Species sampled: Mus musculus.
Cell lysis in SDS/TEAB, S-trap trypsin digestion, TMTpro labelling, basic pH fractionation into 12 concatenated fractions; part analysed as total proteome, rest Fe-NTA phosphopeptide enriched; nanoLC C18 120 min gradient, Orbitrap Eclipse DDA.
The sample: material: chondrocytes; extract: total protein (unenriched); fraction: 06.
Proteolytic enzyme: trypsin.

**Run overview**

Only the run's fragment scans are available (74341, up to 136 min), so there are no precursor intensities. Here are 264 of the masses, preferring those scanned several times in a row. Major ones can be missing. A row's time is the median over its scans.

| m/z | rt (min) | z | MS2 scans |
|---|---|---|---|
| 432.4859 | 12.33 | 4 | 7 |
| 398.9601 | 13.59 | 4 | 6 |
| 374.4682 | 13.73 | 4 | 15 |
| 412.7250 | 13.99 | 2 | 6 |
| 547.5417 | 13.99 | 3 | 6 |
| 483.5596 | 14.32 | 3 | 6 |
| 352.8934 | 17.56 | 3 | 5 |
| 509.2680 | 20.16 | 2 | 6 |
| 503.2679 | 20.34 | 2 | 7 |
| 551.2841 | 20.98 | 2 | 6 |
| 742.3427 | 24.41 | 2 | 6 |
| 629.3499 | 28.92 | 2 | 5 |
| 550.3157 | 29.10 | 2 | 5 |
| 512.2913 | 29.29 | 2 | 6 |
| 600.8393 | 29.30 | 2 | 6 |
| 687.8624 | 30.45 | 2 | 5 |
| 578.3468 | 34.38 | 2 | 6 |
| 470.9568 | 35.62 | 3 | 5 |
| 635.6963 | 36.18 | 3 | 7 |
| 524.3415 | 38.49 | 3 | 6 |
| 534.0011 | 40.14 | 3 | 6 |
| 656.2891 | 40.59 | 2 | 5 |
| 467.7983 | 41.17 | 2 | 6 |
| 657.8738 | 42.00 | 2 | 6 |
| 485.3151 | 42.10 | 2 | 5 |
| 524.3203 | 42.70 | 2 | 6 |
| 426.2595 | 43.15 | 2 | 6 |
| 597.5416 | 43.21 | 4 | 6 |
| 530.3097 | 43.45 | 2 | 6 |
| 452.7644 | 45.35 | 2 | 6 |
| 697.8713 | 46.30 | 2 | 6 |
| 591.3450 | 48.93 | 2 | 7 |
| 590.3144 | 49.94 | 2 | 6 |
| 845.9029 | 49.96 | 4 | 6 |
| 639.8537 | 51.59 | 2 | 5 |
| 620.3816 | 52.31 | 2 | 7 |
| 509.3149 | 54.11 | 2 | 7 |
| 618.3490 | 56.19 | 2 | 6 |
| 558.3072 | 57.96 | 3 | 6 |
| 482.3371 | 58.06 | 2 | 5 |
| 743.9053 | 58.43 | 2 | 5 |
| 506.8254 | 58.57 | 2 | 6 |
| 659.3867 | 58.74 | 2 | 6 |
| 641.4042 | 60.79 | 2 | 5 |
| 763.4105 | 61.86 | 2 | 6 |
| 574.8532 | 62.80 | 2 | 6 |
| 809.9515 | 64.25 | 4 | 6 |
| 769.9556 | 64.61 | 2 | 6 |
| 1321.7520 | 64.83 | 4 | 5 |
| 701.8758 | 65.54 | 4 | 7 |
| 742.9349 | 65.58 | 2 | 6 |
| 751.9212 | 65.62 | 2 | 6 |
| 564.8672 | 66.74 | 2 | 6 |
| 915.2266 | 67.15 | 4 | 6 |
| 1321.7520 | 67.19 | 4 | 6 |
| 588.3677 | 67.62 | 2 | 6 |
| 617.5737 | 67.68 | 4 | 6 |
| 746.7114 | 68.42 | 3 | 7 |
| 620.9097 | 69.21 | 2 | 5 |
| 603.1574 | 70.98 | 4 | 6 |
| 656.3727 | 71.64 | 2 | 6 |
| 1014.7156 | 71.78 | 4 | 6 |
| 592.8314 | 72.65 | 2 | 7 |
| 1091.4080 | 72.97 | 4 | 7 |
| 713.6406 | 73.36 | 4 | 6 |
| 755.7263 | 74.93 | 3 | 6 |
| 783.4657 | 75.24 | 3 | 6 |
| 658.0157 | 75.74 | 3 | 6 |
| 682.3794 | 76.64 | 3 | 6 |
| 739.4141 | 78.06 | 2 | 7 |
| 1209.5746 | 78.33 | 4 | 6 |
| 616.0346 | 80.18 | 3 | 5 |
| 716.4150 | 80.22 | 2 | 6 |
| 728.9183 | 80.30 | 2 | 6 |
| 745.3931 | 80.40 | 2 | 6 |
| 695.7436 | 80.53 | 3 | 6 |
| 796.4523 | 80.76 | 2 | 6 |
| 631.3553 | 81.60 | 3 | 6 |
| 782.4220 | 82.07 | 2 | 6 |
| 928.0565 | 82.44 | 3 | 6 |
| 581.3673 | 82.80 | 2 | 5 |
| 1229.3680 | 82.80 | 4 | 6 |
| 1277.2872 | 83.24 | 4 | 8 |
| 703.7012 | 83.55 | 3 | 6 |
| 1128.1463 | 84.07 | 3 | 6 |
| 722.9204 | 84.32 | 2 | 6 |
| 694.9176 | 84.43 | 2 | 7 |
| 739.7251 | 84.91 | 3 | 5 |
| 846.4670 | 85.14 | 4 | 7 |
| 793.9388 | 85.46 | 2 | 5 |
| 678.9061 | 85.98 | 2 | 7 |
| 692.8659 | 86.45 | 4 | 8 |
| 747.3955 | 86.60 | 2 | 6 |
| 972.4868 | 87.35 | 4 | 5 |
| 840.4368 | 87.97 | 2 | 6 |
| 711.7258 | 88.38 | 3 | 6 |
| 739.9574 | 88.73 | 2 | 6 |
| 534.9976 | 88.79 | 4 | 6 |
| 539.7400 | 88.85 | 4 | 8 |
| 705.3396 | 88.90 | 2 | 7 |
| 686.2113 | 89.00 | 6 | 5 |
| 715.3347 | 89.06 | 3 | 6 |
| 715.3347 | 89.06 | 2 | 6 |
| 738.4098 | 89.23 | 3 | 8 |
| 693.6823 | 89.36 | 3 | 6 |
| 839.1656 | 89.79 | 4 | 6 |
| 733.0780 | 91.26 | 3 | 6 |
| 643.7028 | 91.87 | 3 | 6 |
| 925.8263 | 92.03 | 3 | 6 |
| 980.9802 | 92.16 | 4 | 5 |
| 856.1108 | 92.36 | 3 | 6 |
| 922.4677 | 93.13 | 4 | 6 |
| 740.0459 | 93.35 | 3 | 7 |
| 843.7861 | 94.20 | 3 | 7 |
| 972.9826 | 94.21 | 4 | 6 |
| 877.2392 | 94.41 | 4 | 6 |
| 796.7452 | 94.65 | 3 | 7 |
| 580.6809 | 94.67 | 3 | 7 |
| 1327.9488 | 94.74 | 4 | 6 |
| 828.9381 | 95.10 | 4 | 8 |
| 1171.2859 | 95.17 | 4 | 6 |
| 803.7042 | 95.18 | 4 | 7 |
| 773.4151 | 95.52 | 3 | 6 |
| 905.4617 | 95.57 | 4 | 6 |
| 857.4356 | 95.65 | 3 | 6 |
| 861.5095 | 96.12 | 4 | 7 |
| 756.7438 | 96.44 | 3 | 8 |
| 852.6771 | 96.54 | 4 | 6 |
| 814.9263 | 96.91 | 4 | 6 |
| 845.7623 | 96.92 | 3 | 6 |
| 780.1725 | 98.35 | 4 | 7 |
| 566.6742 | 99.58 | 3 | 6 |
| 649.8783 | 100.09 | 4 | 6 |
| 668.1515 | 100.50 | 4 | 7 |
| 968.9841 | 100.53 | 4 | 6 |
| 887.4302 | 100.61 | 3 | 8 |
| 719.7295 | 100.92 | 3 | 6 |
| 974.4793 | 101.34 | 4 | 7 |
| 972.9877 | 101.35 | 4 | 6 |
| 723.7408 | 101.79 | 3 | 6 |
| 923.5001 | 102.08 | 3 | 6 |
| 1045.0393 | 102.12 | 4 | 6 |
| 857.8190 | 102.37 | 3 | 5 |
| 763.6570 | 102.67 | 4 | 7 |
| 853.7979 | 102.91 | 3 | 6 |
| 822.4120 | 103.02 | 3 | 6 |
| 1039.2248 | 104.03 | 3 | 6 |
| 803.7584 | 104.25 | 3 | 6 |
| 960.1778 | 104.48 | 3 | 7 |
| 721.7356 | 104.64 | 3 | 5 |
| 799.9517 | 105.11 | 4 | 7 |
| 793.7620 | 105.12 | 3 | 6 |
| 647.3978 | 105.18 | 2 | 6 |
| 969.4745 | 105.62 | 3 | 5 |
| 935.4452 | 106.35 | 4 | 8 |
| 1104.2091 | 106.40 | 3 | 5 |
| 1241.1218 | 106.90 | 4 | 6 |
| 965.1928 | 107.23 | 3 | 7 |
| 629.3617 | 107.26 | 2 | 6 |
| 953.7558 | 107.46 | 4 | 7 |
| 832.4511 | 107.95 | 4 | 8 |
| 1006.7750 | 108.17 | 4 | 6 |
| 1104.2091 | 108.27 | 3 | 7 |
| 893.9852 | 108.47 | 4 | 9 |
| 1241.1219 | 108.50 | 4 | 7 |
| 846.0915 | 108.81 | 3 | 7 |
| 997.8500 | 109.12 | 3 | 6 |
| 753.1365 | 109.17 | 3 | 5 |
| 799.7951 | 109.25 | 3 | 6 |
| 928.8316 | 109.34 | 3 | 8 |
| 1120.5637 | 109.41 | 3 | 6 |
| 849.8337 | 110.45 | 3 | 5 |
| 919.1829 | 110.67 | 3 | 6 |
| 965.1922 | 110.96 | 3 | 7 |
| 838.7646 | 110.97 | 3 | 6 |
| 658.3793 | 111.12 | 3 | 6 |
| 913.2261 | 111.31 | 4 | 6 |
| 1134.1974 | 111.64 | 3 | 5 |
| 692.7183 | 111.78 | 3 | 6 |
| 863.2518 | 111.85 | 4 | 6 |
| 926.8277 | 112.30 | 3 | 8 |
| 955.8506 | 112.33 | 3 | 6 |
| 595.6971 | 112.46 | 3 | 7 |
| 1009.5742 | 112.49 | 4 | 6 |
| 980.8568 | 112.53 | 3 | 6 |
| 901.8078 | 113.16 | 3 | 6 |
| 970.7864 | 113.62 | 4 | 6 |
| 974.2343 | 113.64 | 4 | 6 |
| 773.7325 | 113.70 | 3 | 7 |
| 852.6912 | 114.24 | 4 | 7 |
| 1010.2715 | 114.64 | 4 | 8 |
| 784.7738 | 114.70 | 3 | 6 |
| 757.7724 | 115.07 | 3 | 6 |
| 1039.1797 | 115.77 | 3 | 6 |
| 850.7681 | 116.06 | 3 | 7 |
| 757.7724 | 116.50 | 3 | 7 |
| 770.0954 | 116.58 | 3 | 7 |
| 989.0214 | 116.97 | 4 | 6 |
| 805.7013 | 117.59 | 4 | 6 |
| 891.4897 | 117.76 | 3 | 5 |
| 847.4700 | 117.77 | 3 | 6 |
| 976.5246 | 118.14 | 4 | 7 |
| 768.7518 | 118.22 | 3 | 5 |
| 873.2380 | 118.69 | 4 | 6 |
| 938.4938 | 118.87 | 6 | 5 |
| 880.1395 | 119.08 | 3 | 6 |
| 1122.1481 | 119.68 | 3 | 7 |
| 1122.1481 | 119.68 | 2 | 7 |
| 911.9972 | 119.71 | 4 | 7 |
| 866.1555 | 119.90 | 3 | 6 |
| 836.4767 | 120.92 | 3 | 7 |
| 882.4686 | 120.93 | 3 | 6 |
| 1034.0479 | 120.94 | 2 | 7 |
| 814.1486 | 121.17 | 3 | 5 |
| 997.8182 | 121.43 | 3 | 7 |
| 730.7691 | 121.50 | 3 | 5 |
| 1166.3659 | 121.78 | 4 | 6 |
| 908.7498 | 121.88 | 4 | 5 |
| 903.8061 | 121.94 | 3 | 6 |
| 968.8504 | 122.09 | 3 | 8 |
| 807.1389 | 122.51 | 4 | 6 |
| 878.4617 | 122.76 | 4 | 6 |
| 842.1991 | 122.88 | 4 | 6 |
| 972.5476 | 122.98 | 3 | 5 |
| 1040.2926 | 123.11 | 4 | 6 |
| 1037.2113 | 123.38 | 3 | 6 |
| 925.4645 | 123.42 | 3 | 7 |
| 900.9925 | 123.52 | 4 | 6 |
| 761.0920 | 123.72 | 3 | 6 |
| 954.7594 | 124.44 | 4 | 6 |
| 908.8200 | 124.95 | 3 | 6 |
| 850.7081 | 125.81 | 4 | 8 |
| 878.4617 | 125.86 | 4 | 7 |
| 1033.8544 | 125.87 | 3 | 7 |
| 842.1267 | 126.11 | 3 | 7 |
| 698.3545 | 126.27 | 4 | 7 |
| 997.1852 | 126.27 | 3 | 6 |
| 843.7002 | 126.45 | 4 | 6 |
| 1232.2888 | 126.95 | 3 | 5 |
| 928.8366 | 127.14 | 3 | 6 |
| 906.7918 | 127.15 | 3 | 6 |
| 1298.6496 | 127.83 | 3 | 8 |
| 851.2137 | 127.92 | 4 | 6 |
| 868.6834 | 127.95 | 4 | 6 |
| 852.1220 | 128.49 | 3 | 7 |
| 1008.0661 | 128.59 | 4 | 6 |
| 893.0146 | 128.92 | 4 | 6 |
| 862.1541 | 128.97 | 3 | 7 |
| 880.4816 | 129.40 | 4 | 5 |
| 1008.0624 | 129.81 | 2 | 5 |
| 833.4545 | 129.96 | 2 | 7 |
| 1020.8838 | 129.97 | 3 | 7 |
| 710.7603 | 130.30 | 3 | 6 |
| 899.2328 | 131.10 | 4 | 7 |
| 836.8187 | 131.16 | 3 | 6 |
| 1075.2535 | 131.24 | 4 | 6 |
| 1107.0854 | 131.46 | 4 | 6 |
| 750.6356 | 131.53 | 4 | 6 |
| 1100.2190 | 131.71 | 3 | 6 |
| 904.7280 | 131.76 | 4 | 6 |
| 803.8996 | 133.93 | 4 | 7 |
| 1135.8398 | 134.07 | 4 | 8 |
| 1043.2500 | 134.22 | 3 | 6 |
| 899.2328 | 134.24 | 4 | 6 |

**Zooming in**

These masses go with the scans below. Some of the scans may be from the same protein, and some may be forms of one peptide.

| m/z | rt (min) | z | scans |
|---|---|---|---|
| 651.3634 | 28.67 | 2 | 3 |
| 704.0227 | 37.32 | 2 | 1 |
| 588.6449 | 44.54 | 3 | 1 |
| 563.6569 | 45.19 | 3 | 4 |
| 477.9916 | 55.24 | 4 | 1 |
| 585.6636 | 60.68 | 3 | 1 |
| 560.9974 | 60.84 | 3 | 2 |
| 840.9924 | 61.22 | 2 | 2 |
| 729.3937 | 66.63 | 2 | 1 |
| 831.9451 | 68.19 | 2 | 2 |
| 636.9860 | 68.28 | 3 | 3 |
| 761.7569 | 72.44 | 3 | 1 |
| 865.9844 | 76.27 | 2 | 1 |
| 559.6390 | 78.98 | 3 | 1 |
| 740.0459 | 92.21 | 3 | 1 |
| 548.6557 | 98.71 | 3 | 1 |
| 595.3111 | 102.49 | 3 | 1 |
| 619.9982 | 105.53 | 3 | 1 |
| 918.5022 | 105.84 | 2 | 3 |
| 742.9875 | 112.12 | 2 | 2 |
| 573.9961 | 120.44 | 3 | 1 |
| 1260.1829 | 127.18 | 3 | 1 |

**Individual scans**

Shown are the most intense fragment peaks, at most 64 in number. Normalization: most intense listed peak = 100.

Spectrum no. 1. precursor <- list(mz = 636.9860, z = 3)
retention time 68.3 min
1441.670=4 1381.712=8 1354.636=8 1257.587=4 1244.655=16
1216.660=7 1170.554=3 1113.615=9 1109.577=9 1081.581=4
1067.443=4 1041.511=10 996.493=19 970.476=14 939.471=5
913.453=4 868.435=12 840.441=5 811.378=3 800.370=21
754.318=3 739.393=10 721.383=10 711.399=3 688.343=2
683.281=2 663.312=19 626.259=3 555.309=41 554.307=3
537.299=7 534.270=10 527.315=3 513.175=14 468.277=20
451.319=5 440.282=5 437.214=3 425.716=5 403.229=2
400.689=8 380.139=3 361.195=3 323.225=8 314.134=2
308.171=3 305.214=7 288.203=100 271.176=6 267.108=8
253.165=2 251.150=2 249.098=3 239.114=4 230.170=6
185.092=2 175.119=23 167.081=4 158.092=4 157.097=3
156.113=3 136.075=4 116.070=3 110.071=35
Candidate: (+304.21)-YSPSEAGLHEMDIR - very strong
Peak assignments: [(175.12, "y1"), (288.20, "y2"), (403.23, "y3"), (534.27, "y4"), (663.31, "y5"), (800.37, "y6"), (400.69, "y6^2"), (913.45, "y7"), (970.48, "y8"), (1041.51, "y9"), (1170.55, "y10"), (1257.59, "y11"), (1354.64, "y12"), (1441.67, "y13"), (468.28, "b1"), (555.31, "b2"), (739.39, "b4"), (868.44, "b5"), (939.47, "b6"), (996.49, "b7"), (1109.58, "b8"), (688.34, "b10^2"), (811.38, "b12^2"), (158.09, "y1-NH3"), (271.18, "y2-NH3"), (537.30, "b2-H2O"), (721.38, "b4-H2O"), (440.28, "a1"), (527.32, "a2"), (711.40, "a4"), (840.44, "a5"), (1081.58, "a8"), (157.10, "internal SP-CO"), (167.08, "internal SP-H2O"), (185.09, "internal SP"), (239.11, "internal HE-CO"), (249.10, "internal HE-H2O"), (251.15, "internal LH"), (267.11, "internal HE"), (308.17, "internal GLH"), (314.13, "internal PSE"), (437.21, "internal GLHE"), (513.18, "internal HEMD"), (110.07, "imm H"), (136.08, "imm Y"), (305.21, "tag ion")]

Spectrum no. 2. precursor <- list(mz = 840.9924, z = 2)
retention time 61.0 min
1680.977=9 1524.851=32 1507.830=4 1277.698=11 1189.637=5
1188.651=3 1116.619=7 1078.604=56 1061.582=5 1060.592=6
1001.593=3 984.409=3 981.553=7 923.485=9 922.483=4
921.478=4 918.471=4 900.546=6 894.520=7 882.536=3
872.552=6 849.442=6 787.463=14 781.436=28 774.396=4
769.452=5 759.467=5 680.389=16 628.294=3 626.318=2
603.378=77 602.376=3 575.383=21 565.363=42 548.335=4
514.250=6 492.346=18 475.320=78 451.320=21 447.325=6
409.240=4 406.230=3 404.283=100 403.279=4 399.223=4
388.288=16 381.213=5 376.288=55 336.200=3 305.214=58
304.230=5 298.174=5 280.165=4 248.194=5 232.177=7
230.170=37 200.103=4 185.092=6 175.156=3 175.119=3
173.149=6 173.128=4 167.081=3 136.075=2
Candidate: (+304.21)-VAQPSITDNK(+304.21) - very strong
Peak assignments: [(451.32, "y1"), (565.36, "y2"), (680.39, "y3"), (781.44, "y4"), (894.52, "y5"), (981.55, "y6"), (1078.60, "y7"), (1277.70, "y9"), (404.28, "b1"), (475.32, "b2"), (603.38, "b3"), (787.46, "b5"), (900.55, "b6"), (1001.59, "b7"), (1116.62, "b8"), (548.34, "y2-NH3"), (1060.59, "y7-H2O"), (1061.58, "y7-NH3"), (1188.65, "y8-H2O"), (1189.64, "y8-NH3"), (769.45, "b5-H2O"), (882.54, "b6-H2O"), (376.29, "a1"), (447.33, "a2"), (575.38, "a3"), (759.47, "a5"), (872.55, "a6"), (1680.98, "prec"), (167.08, "internal PS-H2O"), (185.09, "internal PS"), (200.10, "internal AQ"), (280.17, "internal PSI-H2O"), (298.17, "internal PSI"), (399.22, "internal PSIT"), (514.25, "internal PSITD"), (628.29, "internal PSITDN"), (305.21, "tag ion")]

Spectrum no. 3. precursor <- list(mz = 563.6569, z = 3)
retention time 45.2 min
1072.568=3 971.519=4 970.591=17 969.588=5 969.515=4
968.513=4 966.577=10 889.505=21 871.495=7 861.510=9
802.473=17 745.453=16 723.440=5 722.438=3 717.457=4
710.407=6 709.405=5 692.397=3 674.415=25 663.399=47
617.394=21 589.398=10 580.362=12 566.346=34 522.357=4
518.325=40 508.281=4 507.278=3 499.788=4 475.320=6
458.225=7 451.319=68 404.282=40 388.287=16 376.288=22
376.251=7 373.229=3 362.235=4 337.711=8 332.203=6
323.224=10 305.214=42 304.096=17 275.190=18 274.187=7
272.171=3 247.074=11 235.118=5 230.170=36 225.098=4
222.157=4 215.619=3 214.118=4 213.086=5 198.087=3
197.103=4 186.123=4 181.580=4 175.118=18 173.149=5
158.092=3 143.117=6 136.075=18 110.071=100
Candidate: (+304.21)-VNVGAGSHPN(+0.98)K(+304.21) - very strong
Peak assignments: [(451.32, "y1"), (566.35, "y2"), (663.40, "y3"), (332.20, "y3^2"), (508.28, "y7^2"), (1072.57, "y8"), (404.28, "b1"), (518.33, "b2"), (617.39, "b3"), (674.42, "b4"), (745.45, "b5"), (802.47, "b6"), (889.51, "b7"), (871.50, "b7-H2O"), (376.29, "a1"), (589.40, "a3"), (717.46, "a5"), (861.51, "a7"), (186.12, "internal NV-CO"), (197.10, "internal SH-CO"), (213.09, "internal PN(+0.98)"), (214.12, "internal NV"), (225.10, "internal SH"), (235.12, "internal HP"), (110.07, "imm H"), (305.21, "tag ion")]

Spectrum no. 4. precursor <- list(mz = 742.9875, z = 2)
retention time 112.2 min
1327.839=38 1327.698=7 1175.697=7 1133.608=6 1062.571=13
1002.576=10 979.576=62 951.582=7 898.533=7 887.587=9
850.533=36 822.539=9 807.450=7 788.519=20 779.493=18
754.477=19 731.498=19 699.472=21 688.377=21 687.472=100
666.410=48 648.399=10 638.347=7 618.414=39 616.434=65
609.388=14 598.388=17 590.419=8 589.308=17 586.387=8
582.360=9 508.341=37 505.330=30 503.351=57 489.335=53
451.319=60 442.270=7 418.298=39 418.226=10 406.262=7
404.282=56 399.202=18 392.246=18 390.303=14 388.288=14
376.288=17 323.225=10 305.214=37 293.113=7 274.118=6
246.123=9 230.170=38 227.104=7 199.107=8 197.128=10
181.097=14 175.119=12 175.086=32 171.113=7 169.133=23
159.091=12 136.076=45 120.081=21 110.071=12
Candidate: (+304.21)-SLLIGVFK(+304.21) - very strong
Peak assignments: [(451.32, "y1"), (598.39, "y2"), (754.48, "y4"), (392.25, "b1"), (505.33, "b2"), (618.41, "b3"), (731.50, "b4"), (788.52, "b5"), (887.59, "b6"), (850.53, "y5-NH3"), (590.42, "a3"), (120.08, "imm F"), (305.21, "tag ion")]

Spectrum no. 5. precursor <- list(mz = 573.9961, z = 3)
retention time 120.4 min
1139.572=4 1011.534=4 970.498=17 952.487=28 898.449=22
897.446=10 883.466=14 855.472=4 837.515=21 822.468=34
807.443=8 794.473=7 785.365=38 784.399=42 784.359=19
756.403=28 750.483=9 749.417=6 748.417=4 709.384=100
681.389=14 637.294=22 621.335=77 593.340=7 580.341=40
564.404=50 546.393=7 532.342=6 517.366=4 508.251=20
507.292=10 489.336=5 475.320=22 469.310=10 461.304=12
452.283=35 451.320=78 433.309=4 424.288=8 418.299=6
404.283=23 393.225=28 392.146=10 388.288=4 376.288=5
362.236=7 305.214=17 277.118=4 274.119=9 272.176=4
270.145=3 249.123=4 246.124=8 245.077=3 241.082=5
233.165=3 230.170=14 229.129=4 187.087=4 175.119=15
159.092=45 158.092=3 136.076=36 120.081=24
Candidate: (+304.21)-VCNYVSWIK(+304.21) - very strong
Peak assignments: [(451.32, "y1"), (564.40, "y2"), (750.48, "y3"), (837.52, "y4"), (404.28, "b1"), (507.29, "b2"), (621.34, "b3"), (784.40, "b4"), (883.47, "b5"), (970.50, "b6"), (433.31, "y1-H2O"), (546.39, "y2-H2O"), (952.49, "b6-H2O"), (376.29, "a1"), (593.34, "a3"), (756.40, "a4"), (855.47, "a5"), (246.12, "internal SW-CO"), (274.12, "internal SW"), (136.08, "imm Y"), (159.09, "imm W"), (305.21, "tag ion")]

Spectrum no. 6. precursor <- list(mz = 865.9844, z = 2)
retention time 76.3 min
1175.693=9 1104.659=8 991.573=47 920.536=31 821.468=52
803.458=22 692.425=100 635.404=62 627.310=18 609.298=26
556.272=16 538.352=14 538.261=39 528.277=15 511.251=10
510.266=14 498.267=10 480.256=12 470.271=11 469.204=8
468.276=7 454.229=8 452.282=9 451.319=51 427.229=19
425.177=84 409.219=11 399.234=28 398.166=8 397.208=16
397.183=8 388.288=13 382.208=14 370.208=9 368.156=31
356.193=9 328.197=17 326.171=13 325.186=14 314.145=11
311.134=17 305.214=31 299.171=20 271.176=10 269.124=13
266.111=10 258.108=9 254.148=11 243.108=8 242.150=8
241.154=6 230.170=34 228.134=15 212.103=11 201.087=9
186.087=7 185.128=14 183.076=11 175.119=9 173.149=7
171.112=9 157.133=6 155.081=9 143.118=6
Candidate: EAGAGGLAIAVEGPSK(+304.21) - very strong
Peak assignments: [(451.32, "y1"), (538.35, "y2"), (635.40, "y3"), (692.43, "y4"), (821.47, "y5"), (920.54, "y6"), (991.57, "y7"), (1104.66, "y8"), (1175.69, "y9"), (201.09, "b2"), (258.11, "b3"), (556.27, "b7"), (627.31, "b8"), (803.46, "y5-H2O"), (183.08, "b2-H2O"), (311.13, "b4-H2O"), (368.16, "b5-H2O"), (425.18, "b6-H2O"), (538.26, "b7-H2O"), (609.30, "b8-H2O"), (528.28, "a7"), (143.12, "internal GL-CO"), (155.08, "internal GP"), (157.13, "internal LA-CO"), (171.11, "internal GL"), (185.13, "internal LA"), (186.09, "internal GAG"), (228.13, "internal GGL"), (242.15, "internal GLA"), (243.11, "internal GAGG"), (299.17, "internal AGGL"), (305.21, "tag ion")]

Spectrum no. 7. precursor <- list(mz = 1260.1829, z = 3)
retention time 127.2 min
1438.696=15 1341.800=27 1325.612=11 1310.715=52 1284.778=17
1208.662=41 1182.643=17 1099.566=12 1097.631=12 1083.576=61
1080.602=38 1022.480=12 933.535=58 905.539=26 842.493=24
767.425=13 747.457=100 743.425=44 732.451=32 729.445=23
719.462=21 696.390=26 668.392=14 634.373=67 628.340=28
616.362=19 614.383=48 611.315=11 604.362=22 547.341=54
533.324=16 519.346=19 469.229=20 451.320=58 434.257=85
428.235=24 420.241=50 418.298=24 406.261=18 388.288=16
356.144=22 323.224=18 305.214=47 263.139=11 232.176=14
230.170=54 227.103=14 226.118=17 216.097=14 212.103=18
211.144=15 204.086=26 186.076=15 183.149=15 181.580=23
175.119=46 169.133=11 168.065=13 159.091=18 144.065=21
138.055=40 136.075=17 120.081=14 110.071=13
Candidate: unknown

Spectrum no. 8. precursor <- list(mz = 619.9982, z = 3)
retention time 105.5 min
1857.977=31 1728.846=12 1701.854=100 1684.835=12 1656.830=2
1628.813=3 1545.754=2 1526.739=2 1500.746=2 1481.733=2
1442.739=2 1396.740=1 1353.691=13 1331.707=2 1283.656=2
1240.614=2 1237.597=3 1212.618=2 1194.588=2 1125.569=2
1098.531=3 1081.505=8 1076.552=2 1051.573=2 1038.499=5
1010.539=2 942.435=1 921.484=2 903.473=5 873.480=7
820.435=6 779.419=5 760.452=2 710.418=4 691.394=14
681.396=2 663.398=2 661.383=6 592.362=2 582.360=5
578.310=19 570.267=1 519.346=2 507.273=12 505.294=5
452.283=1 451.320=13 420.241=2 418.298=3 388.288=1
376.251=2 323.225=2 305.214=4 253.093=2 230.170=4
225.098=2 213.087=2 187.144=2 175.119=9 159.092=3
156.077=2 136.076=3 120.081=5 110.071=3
Candidate: (+304.21)-AEVGVPAEFGIWTR, carrying a sodium ion in place of a proton (+21.982 Da) at an undetermined site - strong
Peak assignments: [(175.12, "y1"), (779.42, "y6"), (1098.53, "y9"), (1353.69, "y12"), (376.25, "b1"), (505.29, "b2"), (661.38, "b4"), (760.45, "b5"), (1283.66, "b10"), (1396.74, "b11"), (1081.51, "y9-NH3"), (1237.60, "y11-NH3"), (1857.98, "prec"), (120.08, "imm F"), (159.09, "imm W"), (305.21, "tag ion")]

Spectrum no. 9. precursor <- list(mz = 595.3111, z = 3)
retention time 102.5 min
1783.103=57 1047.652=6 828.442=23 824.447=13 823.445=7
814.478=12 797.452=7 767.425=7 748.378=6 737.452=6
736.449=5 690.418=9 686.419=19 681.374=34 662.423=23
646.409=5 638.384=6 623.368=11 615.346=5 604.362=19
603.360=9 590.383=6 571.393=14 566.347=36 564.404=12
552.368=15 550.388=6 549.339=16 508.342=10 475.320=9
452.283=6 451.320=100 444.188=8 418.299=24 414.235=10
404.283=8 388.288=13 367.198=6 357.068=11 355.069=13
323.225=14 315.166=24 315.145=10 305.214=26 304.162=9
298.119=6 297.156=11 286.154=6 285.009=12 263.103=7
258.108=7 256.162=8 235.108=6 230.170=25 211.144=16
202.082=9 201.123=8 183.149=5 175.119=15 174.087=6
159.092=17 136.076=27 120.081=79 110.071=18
Candidate: NSIVWQEVFDDK(+304.21) - very strong
Peak assignments: [(451.32, "y1"), (566.35, "y2"), (681.37, "y3"), (828.44, "y4"), (202.08, "b2"), (315.17, "b3"), (414.24, "b4"), (297.16, "b3-H2O"), (174.09, "a2"), (444.19, "internal WQE"), (120.08, "imm F"), (159.09, "imm W"), (305.21, "tag ion")]

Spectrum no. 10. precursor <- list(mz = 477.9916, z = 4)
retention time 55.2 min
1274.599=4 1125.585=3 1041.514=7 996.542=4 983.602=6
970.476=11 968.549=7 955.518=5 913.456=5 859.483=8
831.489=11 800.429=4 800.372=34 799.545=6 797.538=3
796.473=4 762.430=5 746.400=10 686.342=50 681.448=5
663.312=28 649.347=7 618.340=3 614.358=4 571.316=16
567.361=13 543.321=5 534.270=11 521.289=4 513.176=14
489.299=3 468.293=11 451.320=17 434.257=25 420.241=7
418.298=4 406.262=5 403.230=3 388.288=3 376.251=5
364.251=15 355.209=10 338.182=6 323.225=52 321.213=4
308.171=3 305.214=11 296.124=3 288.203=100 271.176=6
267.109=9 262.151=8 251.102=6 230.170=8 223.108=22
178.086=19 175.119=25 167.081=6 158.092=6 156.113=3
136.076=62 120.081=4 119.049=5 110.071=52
The same neutral mass as scan 1, at another charge, but 13 min earlier. Recurring here: scan 1's y2, y3, y4, y5, y6, y7, y8 and y9.
Candidate: (+304.21)-YSPSEAGLHEMDIR - very strong
Peak assignments: [(175.12, "y1"), (288.20, "y2"), (403.23, "y3"), (534.27, "y4"), (663.31, "y5"), (800.37, "y6"), (913.46, "y7"), (970.48, "y8"), (1041.51, "y9"), (158.09, "y1-NH3"), (271.18, "y2-NH3"), (267.11, "internal HE"), (308.17, "internal GLH"), (513.18, "internal HEMD"), (110.07, "imm H"), (136.08, "imm Y"), (305.21, "tag ion")]

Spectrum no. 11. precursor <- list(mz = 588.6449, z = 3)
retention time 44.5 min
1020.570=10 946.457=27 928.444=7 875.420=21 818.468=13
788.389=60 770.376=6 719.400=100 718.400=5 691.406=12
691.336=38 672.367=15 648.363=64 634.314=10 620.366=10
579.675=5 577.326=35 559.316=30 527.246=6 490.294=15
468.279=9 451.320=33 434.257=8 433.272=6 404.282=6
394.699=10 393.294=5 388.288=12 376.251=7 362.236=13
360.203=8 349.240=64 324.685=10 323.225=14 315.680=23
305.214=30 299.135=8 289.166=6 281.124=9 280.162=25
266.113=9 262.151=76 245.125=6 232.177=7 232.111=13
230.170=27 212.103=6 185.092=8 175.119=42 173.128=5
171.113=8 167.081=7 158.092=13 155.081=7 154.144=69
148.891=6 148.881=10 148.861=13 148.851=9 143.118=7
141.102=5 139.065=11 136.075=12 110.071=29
Candidate: (+304.21)-GQSAAVASPGGSIDSR - very strong
Peak assignments: [(175.12, "y1"), (262.15, "y2"), (634.31, "y6"), (691.34, "y7"), (788.39, "y8"), (394.70, "y8^2"), (875.42, "y9"), (946.46, "y10"), (362.24, "b1"), (490.29, "b2"), (577.33, "b3"), (648.36, "b4"), (719.40, "b5"), (818.47, "b6"), (158.09, "y1-NH3"), (245.13, "y2-NH3"), (770.38, "y8-H2O"), (928.44, "y10-H2O"), (559.32, "b3-H2O"), (620.37, "a4"), (691.41, "a5"), (143.12, "internal AV-CO"), (155.08, "internal PG"), (167.08, "internal SP-H2O"), (171.11, "internal AV"), (185.09, "internal SP"), (212.10, "internal PGG"), (299.14, "internal SPGG"), (527.25, "internal PGGSID"), (305.21, "tag ion")]

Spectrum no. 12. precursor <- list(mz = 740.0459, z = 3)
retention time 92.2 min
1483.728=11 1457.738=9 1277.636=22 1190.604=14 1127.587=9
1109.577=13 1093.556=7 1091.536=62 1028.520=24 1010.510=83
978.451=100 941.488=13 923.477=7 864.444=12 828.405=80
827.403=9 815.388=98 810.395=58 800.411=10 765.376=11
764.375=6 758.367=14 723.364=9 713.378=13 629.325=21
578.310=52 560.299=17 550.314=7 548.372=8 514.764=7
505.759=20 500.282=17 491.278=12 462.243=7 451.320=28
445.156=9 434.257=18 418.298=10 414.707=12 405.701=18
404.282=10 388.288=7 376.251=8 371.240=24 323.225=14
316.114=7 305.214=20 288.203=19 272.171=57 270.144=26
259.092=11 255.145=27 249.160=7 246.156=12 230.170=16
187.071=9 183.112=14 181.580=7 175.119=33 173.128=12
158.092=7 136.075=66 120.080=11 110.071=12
Candidate: (+304.21)-EGSYSISVLYGEEEVPR - very strong
Peak assignments: [(175.12, "y1"), (272.17, "y2"), (371.24, "y3"), (500.28, "y4"), (629.33, "y5"), (758.37, "y6"), (815.39, "y7"), (978.45, "y8"), (1091.54, "y9"), (1190.60, "y10"), (1277.64, "y11"), (434.26, "b1"), (491.28, "b2"), (578.31, "b3"), (828.41, "b5"), (941.49, "b6"), (1028.52, "b7"), (1127.59, "b8"), (158.09, "y1-NH3"), (255.15, "y2-NH3"), (560.30, "b3-H2O"), (723.36, "b4-H2O"), (810.40, "b5-H2O"), (923.48, "b6-H2O"), (1010.51, "b7-H2O"), (1109.58, "b8-H2O"), (550.31, "a3"), (800.41, "a5"), (187.07, "internal GE"), (259.09, "internal EE"), (316.11, "internal GEE"), (445.16, "internal GEEE"), (136.08, "imm Y"), (305.21, "tag ion")]

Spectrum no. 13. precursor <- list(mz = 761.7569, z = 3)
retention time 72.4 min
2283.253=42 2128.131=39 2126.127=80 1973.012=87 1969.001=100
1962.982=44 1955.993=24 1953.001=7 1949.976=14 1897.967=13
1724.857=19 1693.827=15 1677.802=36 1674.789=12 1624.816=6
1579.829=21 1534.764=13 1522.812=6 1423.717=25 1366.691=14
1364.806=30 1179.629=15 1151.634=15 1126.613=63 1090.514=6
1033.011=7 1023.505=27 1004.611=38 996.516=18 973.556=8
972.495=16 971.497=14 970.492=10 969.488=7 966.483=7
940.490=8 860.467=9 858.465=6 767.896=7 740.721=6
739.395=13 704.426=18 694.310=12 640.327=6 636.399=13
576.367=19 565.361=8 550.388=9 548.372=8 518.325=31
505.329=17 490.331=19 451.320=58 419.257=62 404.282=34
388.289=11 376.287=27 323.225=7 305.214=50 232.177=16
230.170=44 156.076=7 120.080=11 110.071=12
Candidate: (+304.21)-VTAQGPGLEPSGNIANK(+304.21), carrying a sodium ion in place of a proton (+21.982 Da) at an undetermined site - strong
Peak assignments: [(451.32, "y1"), (565.36, "y2"), (636.40, "y3"), (1522.81, "y12"), (1579.83, "y13"), (940.49, "y16^2"), (404.28, "b1"), (505.33, "b2"), (576.37, "b3"), (704.43, "b4"), (1179.63, "b9"), (1534.76, "b13"), (376.29, "a1"), (548.37, "a3"), (1151.63, "a9"), (2283.25, "prec"), (305.21, "tag ion")]

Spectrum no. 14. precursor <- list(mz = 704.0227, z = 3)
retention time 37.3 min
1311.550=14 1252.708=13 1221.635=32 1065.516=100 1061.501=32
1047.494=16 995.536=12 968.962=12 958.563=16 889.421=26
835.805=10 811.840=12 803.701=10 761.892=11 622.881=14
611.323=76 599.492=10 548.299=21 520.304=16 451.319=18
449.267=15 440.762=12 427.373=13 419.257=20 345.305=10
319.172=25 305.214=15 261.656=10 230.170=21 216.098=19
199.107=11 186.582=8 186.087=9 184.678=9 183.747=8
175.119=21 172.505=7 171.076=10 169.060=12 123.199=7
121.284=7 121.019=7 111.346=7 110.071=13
Candidate: (+304.21)-NEPEDPEDK(+304.21)EGSR - very strong
Peak assignments: [(175.12, "y1"), (319.17, "y3"), (440.76, "y5^2"), (995.54, "y6"), (1221.64, "y8"), (611.32, "y8^2"), (419.26, "b1"), (548.30, "b2"), (889.42, "b5"), (216.10, "y4-NH3^2"), (520.30, "a2"), (305.21, "tag ion")]

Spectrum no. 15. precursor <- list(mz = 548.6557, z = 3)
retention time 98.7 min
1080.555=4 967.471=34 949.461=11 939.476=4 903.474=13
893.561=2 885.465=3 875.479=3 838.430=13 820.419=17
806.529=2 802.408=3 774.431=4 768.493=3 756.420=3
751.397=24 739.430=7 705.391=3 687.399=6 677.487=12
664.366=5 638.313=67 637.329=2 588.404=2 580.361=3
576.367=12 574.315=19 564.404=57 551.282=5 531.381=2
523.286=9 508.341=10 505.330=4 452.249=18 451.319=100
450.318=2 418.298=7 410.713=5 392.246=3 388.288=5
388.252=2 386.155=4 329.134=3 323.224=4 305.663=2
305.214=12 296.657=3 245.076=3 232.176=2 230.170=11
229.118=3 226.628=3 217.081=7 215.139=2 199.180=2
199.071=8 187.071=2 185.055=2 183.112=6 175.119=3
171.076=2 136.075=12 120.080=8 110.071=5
Candidate: (+304.21)-M(+15.99)ADLSELLK(+304.21) - very strong
Peak assignments: [(451.32, "y1"), (564.40, "y2"), (677.49, "y3"), (806.53, "y4"), (893.56, "y5"), (452.25, "b1"), (523.29, "b2"), (638.31, "b3"), (751.40, "b4"), (838.43, "b5"), (967.47, "b6"), (1080.56, "b7"), (574.32, "b3-CH4SO"), (687.40, "b4-CH4SO"), (774.43, "b5-CH4SO"), (820.42, "b5-H2O"), (903.47, "b6-CH4SO"), (949.46, "b6-H2O"), (939.48, "a6"), (187.07, "internal AD"), (199.07, "internal SE-H2O"), (217.08, "internal SE"), (229.12, "internal DL"), (305.21, "tag ion")]

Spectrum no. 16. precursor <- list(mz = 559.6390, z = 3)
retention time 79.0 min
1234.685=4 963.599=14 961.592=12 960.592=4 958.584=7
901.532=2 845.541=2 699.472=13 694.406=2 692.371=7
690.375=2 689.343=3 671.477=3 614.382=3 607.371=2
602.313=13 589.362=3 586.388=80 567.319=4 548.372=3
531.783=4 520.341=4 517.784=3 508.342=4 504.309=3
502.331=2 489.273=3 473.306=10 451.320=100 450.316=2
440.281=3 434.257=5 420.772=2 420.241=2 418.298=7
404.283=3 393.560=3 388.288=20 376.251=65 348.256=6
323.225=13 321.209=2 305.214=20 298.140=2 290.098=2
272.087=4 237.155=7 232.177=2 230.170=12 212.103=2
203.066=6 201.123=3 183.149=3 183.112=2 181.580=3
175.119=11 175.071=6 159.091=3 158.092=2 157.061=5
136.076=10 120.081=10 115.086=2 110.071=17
Candidate: (+304.21)-APILSDSSC(+47.98)K(+304.21) - strong
Peak assignments: [(451.32, "y1"), (602.31, "y2"), (689.34, "y3"), (376.25, "b1"), (473.31, "b2"), (586.39, "b3"), (699.47, "b4"), (901.53, "b6"), (348.26, "a1"), (671.48, "a4"), (157.06, "internal SS-H2O"), (175.07, "internal SS"), (183.11, "internal LS-H2O"), (201.12, "internal LS"), (203.07, "internal SD"), (272.09, "internal SDS-H2O"), (290.10, "internal SDS"), (305.21, "tag ion")]

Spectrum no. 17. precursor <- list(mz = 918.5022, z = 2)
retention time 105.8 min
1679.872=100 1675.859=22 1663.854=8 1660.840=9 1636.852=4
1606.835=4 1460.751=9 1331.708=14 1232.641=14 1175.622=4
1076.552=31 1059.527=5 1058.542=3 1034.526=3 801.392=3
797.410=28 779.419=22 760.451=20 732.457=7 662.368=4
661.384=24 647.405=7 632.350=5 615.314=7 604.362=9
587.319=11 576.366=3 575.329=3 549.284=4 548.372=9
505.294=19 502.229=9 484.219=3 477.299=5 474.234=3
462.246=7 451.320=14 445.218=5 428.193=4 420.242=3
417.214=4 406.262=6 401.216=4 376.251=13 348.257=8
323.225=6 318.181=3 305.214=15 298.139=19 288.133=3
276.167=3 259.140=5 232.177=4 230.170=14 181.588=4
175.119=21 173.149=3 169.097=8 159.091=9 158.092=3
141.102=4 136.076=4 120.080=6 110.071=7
Against scan 8, the neutral mass is about 21.98 Da lighter. Shared peaks include that scan's b1, b2, b4, b5, y1 and y6. Shifted by that mass: that scan's y9 to 1076.55, y12 to 1331.71.
Candidate: (+304.21)-AEVGVPAEFGIWTR - very strong
Peak assignments: [(175.12, "y1"), (276.17, "y2"), (462.25, "y3"), (575.33, "y4"), (632.35, "y5"), (779.42, "y6"), (1076.55, "y9"), (1175.62, "y10"), (1232.64, "y11"), (1331.71, "y12"), (1460.75, "y13"), (376.25, "b1"), (505.29, "b2"), (604.36, "b3"), (661.38, "b4"), (760.45, "b5"), (158.09, "y1-NH3"), (259.14, "y2-NH3"), (445.22, "y3-NH3"), (1058.54, "y9-H2O"), (1059.53, "y9-NH3"), (348.26, "a1"), (477.30, "a2"), (576.37, "a3"), (732.46, "a5"), (141.10, "internal PA-CO"), (169.10, "internal PA"), (288.13, "internal WT"), (298.14, "internal PAE"), (318.18, "internal FGI"), (401.22, "internal IWT"), (502.23, "internal PAEFG"), (615.31, "internal PAEFGI"), (120.08, "imm F"), (159.09, "imm W"), (305.21, "tag ion")]

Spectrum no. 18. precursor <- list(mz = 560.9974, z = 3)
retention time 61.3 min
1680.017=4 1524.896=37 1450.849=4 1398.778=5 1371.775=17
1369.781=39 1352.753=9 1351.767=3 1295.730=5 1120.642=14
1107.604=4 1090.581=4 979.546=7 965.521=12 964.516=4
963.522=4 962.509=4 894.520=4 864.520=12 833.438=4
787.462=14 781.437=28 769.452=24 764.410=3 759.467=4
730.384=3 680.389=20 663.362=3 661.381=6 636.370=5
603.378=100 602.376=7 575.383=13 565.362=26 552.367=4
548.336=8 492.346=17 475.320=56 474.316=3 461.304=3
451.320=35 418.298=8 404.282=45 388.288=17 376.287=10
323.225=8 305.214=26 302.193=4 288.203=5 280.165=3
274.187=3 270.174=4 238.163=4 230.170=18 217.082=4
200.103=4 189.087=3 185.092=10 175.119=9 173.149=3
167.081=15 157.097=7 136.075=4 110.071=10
Same neutral mass as scan 2, at another charge and at about the same time. Shared peaks include scan 2's b2, b3, b5, y1, y2, y3, y4 and y5.
Candidate: (+304.21)-VAQPSITDNK(+304.21) - very strong
Peak assignments: [(451.32, "y1"), (565.36, "y2"), (680.39, "y3"), (781.44, "y4"), (894.52, "y5"), (404.28, "b1"), (475.32, "b2"), (603.38, "b3"), (787.46, "b5"), (548.34, "y2-NH3"), (663.36, "y3-NH3"), (764.41, "y4-NH3"), (769.45, "b5-H2O"), (376.29, "a1"), (575.38, "a3"), (759.47, "a5"), (157.10, "internal PS-CO"), (167.08, "internal PS-H2O"), (185.09, "internal PS"), (189.09, "internal TD-CO"), (200.10, "internal AQ"), (217.08, "internal TD"), (305.21, "tag ion")]

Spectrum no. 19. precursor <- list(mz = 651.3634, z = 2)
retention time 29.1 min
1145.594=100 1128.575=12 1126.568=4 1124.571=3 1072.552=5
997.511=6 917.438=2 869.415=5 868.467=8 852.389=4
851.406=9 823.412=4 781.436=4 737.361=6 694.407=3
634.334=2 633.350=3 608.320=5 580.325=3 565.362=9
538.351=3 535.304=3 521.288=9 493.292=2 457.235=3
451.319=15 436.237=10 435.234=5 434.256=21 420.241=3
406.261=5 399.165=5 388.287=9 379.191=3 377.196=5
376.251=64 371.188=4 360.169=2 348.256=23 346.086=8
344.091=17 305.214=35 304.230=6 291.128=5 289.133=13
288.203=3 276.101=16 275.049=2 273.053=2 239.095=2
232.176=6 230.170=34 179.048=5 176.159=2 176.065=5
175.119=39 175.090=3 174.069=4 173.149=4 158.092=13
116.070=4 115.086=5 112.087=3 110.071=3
Candidate: (+304.21)-ESSEGGK(+304.21) - very strong
Peak assignments: [(451.32, "y1"), (565.36, "y3"), (694.41, "y4"), (781.44, "y5"), (868.47, "y6"), (434.26, "b1"), (521.29, "b2"), (608.32, "b3"), (737.36, "b4"), (851.41, "b6"), (406.26, "a1"), (493.29, "a2"), (580.33, "a3"), (823.41, "a6"), (305.21, "tag ion")]

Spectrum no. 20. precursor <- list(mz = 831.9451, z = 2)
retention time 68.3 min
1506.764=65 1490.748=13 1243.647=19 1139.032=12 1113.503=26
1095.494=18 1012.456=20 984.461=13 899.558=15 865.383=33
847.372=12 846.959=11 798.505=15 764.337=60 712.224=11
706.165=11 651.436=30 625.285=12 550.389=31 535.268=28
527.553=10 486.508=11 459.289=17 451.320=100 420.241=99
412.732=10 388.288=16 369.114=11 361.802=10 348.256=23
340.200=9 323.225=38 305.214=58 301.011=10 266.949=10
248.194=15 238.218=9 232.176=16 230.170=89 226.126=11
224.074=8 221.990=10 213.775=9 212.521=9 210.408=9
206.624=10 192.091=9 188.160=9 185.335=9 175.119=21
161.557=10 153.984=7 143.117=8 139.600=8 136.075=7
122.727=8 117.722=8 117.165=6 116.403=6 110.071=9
Candidate: (+304.21)-N(+0.98)DNDTFTVK(+304.21) - very strong
Peak assignments: [(451.32, "y1"), (550.39, "y2"), (651.44, "y3"), (798.51, "y4"), (899.56, "y5"), (1243.65, "y8"), (420.24, "b1"), (535.27, "b2"), (764.34, "b4"), (865.38, "b5"), (1012.46, "b6"), (1113.50, "b7"), (847.37, "b5-H2O"), (1095.49, "b7-H2O"), (984.46, "a6"), (305.21, "tag ion")]

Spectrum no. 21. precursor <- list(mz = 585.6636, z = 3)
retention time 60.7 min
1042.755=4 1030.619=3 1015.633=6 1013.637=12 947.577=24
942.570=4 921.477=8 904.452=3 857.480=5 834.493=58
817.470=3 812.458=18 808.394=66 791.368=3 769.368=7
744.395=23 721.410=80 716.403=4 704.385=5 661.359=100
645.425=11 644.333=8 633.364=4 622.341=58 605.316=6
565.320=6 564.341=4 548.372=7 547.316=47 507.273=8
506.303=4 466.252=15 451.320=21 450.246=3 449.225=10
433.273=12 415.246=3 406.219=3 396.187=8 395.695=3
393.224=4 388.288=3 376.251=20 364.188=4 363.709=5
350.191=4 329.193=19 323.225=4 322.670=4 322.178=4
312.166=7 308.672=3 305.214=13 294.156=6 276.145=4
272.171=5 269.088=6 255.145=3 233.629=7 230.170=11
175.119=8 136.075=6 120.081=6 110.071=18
Candidate: (+304.21)-AGNNM(+15.99)LLVGVHGPR - strong
Peak assignments: [(175.12, "y1"), (272.17, "y2"), (329.19, "y3"), (466.25, "y4"), (233.63, "y4^2"), (565.32, "y5"), (622.34, "y6"), (721.41, "y7"), (834.49, "y8"), (947.58, "y9"), (376.25, "b1"), (433.27, "b2"), (547.32, "b3"), (661.36, "b4"), (808.39, "b5"), (921.48, "b6"), (255.15, "y2-NH3"), (312.17, "y3-NH3"), (449.23, "y4-NH3"), (605.32, "y6-NH3"), (704.39, "y7-NH3"), (817.47, "y8-NH3"), (1030.62, "y10-CH4SO"), (644.33, "b4-NH3"), (744.40, "b5-CH4SO"), (791.37, "b5-NH3"), (857.48, "b6-CH4SO"), (904.45, "b6-NH3"), (633.36, "a4"), (294.16, "internal GVH"), (393.22, "internal VGVH"), (110.07, "imm H"), (305.21, "tag ion")]

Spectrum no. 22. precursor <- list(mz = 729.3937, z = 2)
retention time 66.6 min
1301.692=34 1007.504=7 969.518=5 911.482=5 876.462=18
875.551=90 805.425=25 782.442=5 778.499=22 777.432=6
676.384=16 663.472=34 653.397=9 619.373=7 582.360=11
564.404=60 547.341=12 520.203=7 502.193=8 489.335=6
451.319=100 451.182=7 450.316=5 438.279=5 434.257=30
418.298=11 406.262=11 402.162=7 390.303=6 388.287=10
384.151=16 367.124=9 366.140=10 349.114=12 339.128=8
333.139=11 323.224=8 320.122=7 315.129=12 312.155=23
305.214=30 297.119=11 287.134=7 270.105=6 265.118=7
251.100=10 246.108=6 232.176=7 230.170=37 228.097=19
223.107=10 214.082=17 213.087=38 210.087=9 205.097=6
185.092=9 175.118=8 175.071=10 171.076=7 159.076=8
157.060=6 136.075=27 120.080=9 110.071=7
Candidate: SSGTSYPDVLK(+304.21) - very strong
Peak assignments: [(451.32, "y1"), (564.40, "y2"), (663.47, "y3"), (778.50, "y4"), (875.55, "y5"), (438.28, "y5^2"), (175.07, "b2"), (333.14, "b4"), (157.06, "b2-H2O"), (214.08, "b3-H2O"), (315.13, "b4-H2O"), (402.16, "b5-H2O"), (159.08, "internal GT"), (185.09, "internal PD-CO"), (213.09, "internal PD"), (223.11, "internal SY-CO"), (228.10, "internal SGT-H2O"), (246.11, "internal SGT"), (251.10, "internal SY"), (312.16, "internal PDV"), (136.08, "imm Y"), (305.21, "tag ion")]

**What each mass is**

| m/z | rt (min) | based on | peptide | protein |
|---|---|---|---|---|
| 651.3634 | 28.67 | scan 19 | (+304.21)-ESSEGGK(+304.21) | Chd6 |
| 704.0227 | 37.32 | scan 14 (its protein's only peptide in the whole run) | (+304.21)-NEPEDPEDK(+304.21)EGSR | Zmynd8 (rests on one peptide) |
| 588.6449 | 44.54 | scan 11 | (+304.21)-GQSAAVASPGGSIDSR | Flna |
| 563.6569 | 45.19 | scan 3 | (+304.21)-VNVGAGSHPN(+0.98)K(+304.21) | Flna |
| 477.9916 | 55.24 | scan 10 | (+304.21)-YSPSEAGLHEMDIR | Flna |
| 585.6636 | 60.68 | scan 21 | (+304.21)-AGNNM(+15.99)LLVGVHGPR | Flna |
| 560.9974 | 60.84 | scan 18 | (+304.21)-VAQPSITDNK(+304.21) | Flna |
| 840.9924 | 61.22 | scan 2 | (+304.21)-VAQPSITDNK(+304.21) | Flna |
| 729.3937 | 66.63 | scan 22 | SSGTSYPDVLK(+304.21) | PRSS1 of Bos taurus, a contaminant |
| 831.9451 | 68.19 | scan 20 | (+304.21)-N(+0.98)DNDTFTVK(+304.21) | Flna (or a close relative) |
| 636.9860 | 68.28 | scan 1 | (+304.21)-YSPSEAGLHEMDIR | Flna |
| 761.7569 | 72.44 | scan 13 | (+304.21)-VTAQGPGLEPSGNIANK(+304.21) plus a sodium ion in place of a proton (+21.982 Da), site not determined | Flna |
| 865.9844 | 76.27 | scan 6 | EAGAGGLAIAVEGPSK(+304.21) | Flna |
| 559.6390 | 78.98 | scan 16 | (+304.21)-APILSDSSC(+47.98)K(+304.21) | PRSS1 of Bos taurus, a contaminant |
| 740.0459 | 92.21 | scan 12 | (+304.21)-EGSYSISVLYGEEEVPR | Flna |
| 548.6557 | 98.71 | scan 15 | (+304.21)-M(+15.99)ADLSELLK(+304.21) | Hmox2 |
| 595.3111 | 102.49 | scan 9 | NSIVWQEVFDDK(+304.21) | Hexb |
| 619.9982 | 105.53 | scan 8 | (+304.21)-AEVGVPAEFGIWTR with a sodium ion in place of a proton (+21.982 Da); the site is not settled | Flna |
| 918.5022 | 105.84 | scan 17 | (+304.21)-AEVGVPAEFGIWTR | Flna |
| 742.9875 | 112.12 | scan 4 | (+304.21)-SLLIGVFK(+304.21) | Chd6 (or a close relative) |
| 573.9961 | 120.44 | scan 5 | (+304.21)-VCNYVSWIK(+304.21) | PRSS1 of Bos taurus, a contaminant |
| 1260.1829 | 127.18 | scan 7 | unlabelled | - |

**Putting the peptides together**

- Scans 1, 2, 3, 6, 8, 10, 11, 12, 13, 17, 18, 20 and 21: 10 peptides of Filamin-A (Flna, Q8BTM8). These scans cover residues 9-24, 384-400, 761-771, 829-837, 1516-1532, 1815-1824, 1832-1845, 2251-2280 and 2585-2598 of its 2647 residues. 1 of the peptides could also come from a close relative.
- Scans 4 and 19: 2 peptides of Chromodomain-helicase-DNA-binding protein 6 (Chd6, A3KFM7). These scans cover residues 1283-1290 and 2001-2007 of its 2711 residues. 1 of the peptides could also come from a close relative.
- Scans 5, 16 and 22: 3 peptides of Serine protease 1 (PRSS1, P00760, Bos taurus), a common contaminant. These scans cover residues 149-159, 163-172 and 232-240 of its 246 residues.